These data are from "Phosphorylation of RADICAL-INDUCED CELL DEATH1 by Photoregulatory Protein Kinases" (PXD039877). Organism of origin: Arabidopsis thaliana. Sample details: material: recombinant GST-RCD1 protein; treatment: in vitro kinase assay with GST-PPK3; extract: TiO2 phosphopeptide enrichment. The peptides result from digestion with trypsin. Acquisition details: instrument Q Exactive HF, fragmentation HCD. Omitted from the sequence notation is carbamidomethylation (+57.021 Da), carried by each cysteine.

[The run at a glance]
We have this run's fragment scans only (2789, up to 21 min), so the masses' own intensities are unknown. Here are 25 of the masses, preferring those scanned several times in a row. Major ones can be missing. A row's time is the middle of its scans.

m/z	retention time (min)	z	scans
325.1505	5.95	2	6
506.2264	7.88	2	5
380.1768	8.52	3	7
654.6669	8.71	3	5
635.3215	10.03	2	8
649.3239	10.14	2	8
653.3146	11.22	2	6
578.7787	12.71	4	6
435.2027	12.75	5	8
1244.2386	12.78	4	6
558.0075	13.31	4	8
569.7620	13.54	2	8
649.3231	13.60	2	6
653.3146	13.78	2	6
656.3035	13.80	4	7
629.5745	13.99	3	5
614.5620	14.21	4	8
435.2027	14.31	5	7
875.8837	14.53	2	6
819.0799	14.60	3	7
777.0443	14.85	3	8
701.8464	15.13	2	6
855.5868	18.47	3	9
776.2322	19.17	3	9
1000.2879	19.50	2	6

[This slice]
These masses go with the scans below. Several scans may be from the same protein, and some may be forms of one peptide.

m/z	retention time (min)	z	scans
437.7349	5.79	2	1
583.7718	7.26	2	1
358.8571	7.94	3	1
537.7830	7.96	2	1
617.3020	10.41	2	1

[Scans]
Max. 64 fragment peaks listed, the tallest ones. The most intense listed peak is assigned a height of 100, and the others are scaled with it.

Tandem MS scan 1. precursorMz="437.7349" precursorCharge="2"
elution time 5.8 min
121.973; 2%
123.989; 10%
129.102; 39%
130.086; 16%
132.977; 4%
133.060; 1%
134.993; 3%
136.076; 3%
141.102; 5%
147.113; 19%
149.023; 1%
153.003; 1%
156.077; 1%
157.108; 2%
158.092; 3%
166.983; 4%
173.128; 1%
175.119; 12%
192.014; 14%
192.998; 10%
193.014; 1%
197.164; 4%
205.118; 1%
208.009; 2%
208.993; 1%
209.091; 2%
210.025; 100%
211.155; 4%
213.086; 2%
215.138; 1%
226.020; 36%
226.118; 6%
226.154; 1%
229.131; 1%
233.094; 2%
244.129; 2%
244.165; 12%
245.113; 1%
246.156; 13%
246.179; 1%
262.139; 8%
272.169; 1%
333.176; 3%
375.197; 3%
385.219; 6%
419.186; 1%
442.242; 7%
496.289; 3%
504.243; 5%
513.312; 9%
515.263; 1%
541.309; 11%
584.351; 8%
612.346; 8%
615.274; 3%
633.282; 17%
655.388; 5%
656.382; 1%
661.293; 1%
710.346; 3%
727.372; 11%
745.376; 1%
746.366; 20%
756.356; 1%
Assigned peaks:
157.108: y1-H2O
158.092: y1-NH3
175.119: y1
229.131: y2-NH3
246.156: y2
375.197: y3
504.243: y4
615.274: y5-H2O
633.282: y5
746.366: y6
Putative IDs:
1) KLEEEAR: 99%

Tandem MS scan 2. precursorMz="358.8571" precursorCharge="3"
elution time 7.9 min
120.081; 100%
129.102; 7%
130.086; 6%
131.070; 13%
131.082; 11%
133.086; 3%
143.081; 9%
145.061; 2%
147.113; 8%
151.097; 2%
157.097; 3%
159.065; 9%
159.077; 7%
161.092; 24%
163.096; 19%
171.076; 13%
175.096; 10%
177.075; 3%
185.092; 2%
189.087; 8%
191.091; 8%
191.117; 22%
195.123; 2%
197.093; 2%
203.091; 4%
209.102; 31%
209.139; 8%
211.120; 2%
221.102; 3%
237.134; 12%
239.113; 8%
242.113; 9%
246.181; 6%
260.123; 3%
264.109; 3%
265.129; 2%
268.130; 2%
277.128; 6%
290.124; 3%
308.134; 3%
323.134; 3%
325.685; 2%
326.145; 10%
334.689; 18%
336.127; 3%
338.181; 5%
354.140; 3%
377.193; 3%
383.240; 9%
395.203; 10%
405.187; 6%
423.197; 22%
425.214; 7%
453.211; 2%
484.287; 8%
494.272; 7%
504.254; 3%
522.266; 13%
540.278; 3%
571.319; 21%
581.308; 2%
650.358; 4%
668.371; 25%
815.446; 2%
Assigned peaks:
120.081: imm. F
129.102: y1-H2O
130.086: y1-NH3
131.082: internal SA-CO
147.113: y1
157.097: internal PS-CO
159.077: internal SA
161.092: a2
171.076: b2-H2O
185.092: internal PS
189.087: b2
209.139: internal HV-CO
211.120: internal TH-CO
221.102: internal TH-H2O
237.134: internal HV
239.113: internal TH
242.113: b3-H2O
246.181: y2
260.123: b3
308.134: internal STH-H2O
325.685: y6-H2O 2+
326.145: internal STH
334.689: y6 2+
338.181: internal THV
383.240: y3
423.197: internal PSTH
425.214: internal STHV
484.287: y4
522.266: internal PSTHV
571.319: y5
650.358: y6-H2O
668.371: y6
815.446: y7
Putative IDs:
1) TSAFPSTHVK: 99%

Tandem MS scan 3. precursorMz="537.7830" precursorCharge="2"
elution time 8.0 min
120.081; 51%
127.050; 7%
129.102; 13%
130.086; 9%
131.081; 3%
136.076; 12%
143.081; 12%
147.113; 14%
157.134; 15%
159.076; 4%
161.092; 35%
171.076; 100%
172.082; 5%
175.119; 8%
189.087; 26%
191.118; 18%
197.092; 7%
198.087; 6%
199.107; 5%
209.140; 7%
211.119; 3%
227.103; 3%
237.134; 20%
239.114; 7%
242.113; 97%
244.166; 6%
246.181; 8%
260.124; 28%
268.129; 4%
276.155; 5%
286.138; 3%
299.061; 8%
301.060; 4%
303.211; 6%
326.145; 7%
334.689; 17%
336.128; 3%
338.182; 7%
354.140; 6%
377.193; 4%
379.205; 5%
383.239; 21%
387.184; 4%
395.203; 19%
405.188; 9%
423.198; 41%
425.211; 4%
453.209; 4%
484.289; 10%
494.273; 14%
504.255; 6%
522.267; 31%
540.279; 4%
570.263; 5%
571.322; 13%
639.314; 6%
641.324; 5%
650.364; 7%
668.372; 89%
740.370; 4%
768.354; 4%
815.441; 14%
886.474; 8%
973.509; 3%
The same neutral mass as scan 2, in a different charge state and at about the same time. Shared peaks include scan 2's y1, y2, y3, y4, y5, y6, y6 2+ and y7.
Assigned peaks:
120.081: imm. F
129.102: y1-H2O
130.086: y1-NH3
131.081: internal SA-CO
147.113: y1
159.076: internal SA
161.092: a2
171.076: b2-H2O
172.082: b2-H2O M+1
189.087: b2
209.140: internal HV-CO
211.119: internal TH-CO
237.134: internal HV
239.114: internal TH
242.113: b3-H2O
246.181: y2
260.124: b3
268.129: internal PST-H2O
286.138: internal PST
326.145: internal STH
334.689: y6 2+
338.182: internal THV
383.239: y3
423.198: internal PSTH
425.211: internal STHV
484.289: y4
522.267: internal PSTHV
571.322: y5
650.364: y6-H2O
668.372: y6
815.441: y7
886.474: y8
973.509: y9
Putative IDs:
1) TSAFPSTHVK: 99%

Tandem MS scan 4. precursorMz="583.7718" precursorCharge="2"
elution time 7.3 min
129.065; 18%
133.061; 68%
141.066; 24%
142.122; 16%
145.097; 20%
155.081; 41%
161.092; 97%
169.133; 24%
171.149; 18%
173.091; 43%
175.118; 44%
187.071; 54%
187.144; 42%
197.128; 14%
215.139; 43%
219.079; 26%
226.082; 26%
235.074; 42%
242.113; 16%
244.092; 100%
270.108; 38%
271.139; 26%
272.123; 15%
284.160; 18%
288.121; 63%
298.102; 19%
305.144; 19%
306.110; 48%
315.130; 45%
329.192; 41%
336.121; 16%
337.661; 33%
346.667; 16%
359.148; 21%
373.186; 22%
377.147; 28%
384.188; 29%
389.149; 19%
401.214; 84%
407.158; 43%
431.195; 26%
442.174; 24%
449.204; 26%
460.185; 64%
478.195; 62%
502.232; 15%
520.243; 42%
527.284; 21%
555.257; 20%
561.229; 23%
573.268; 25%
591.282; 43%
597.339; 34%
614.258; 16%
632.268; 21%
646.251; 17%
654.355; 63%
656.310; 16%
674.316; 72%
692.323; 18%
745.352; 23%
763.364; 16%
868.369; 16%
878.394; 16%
Assigned peaks:
161.092: y2
187.144: a2
197.128: b2-H2O
215.139: b2
270.108: internal TAD-H2O
271.139: y3-H2O
272.123: y3-NH3
284.160: b3-H2O
288.121: internal TAD
306.110: internal SM[Oxidation]A
315.130: internal ADQ
336.121: internal TSM[Oxidation]
377.147: internal SM[Oxidation]AA
407.158: internal TSM[Oxidation]A
431.195: b4-H2O
449.204: b4
502.232: b5-H2O
520.243: b5
527.284: b6-CH4SO
573.268: b6-H2O
591.282: b6
674.316: b7-H2O
692.323: b7
745.352: b8-H2O
763.364: b8
878.394: b9
Putative IDs:
1) ITSM[Oxidation]AATADQAA: 99%

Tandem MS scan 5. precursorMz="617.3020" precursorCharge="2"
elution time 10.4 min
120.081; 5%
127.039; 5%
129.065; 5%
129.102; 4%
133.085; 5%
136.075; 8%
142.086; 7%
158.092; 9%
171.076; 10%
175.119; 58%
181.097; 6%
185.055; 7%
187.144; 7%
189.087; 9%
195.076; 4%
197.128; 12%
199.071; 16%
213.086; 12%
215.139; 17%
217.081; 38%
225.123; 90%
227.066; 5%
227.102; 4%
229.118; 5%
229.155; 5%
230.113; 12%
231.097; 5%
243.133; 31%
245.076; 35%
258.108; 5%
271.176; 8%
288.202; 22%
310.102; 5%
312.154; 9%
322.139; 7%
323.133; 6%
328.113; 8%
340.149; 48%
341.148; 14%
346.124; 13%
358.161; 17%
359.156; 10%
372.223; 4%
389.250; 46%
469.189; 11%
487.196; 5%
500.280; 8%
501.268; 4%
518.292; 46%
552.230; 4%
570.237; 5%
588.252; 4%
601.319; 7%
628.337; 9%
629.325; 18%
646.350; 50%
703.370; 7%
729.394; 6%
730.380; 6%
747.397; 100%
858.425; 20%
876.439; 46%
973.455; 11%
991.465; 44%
Assigned peaks:
142.086: b1
158.092: y1-NH3
175.119: y1
189.087: internal TD-CO
199.071: internal TD-H2O
213.086: internal ET-H2O
215.139: a2
217.081: internal TD
225.123: b2-H2O
227.066: internal DE-H2O
230.113: internal TQ
231.097: internal ET
243.133: b2
245.076: internal DE
258.108: internal QE
271.176: y2-NH3
288.202: y2
328.113: internal TDE-H2O
340.149: b3-H2O
346.124: internal TDE
358.161: b3
359.156: internal ETQ
372.223: y3-NH3
389.250: y3
469.189: b4-H2O
500.280: y4-H2O
501.268: y4-NH3
518.292: y4
570.237: b5-H2O
588.252: b5
628.337: y5-H2O
629.325: y5-NH3
646.350: y5
729.394: y6-H2O
747.397: y6
858.425: y7-H2O
876.439: y7
973.455: y8-H2O
991.465: y8
Putative IDs:
1) [Formyl]-LTDETQETLR: 45%
2) [Formyl]-ITDETQETLR: 45%

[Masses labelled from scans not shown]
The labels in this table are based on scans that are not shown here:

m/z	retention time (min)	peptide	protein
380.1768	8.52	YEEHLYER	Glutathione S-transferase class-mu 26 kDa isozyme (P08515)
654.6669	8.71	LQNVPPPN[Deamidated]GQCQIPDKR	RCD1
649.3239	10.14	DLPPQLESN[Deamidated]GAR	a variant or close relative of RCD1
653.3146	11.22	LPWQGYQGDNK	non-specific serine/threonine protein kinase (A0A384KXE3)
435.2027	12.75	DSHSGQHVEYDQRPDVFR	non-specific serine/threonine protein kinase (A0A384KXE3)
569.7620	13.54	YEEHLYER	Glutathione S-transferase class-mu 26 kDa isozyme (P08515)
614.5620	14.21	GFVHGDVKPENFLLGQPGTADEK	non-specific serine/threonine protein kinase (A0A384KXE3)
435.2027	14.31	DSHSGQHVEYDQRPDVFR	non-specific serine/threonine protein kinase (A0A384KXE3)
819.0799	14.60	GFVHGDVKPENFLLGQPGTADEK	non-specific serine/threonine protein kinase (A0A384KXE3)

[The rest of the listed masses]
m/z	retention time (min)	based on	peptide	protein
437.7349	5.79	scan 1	KLEEEAR	-
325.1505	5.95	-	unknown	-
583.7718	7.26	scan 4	ITSM[Oxidation]AATADQAA	non-specific serine/threonine protein kinase (A0A384KXE3)
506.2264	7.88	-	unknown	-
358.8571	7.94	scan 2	TSAFPSTHVK	non-specific serine/threonine protein kinase (A0A384KXE3)
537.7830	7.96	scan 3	TSAFPSTHVK	non-specific serine/threonine protein kinase (A0A384KXE3)
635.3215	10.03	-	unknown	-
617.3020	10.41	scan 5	[Formyl]-LTDETQETLR (I or L uncertain)	non-specific serine/threonine protein kinase (A0A384KXE3)
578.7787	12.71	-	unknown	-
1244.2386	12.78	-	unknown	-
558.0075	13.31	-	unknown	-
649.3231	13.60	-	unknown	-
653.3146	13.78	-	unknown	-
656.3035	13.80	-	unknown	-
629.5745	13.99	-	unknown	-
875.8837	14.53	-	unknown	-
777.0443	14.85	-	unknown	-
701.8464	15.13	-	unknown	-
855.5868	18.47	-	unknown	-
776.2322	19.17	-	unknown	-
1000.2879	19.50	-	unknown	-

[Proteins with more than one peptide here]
- Scans 2, 3, 4 and 5: 3 peptides of non-specific serine/threonine protein kinase (AXX17_At3g03350, A0A384KXE3). These scans cover residues 642-653 and 663-682 of its 701 residues.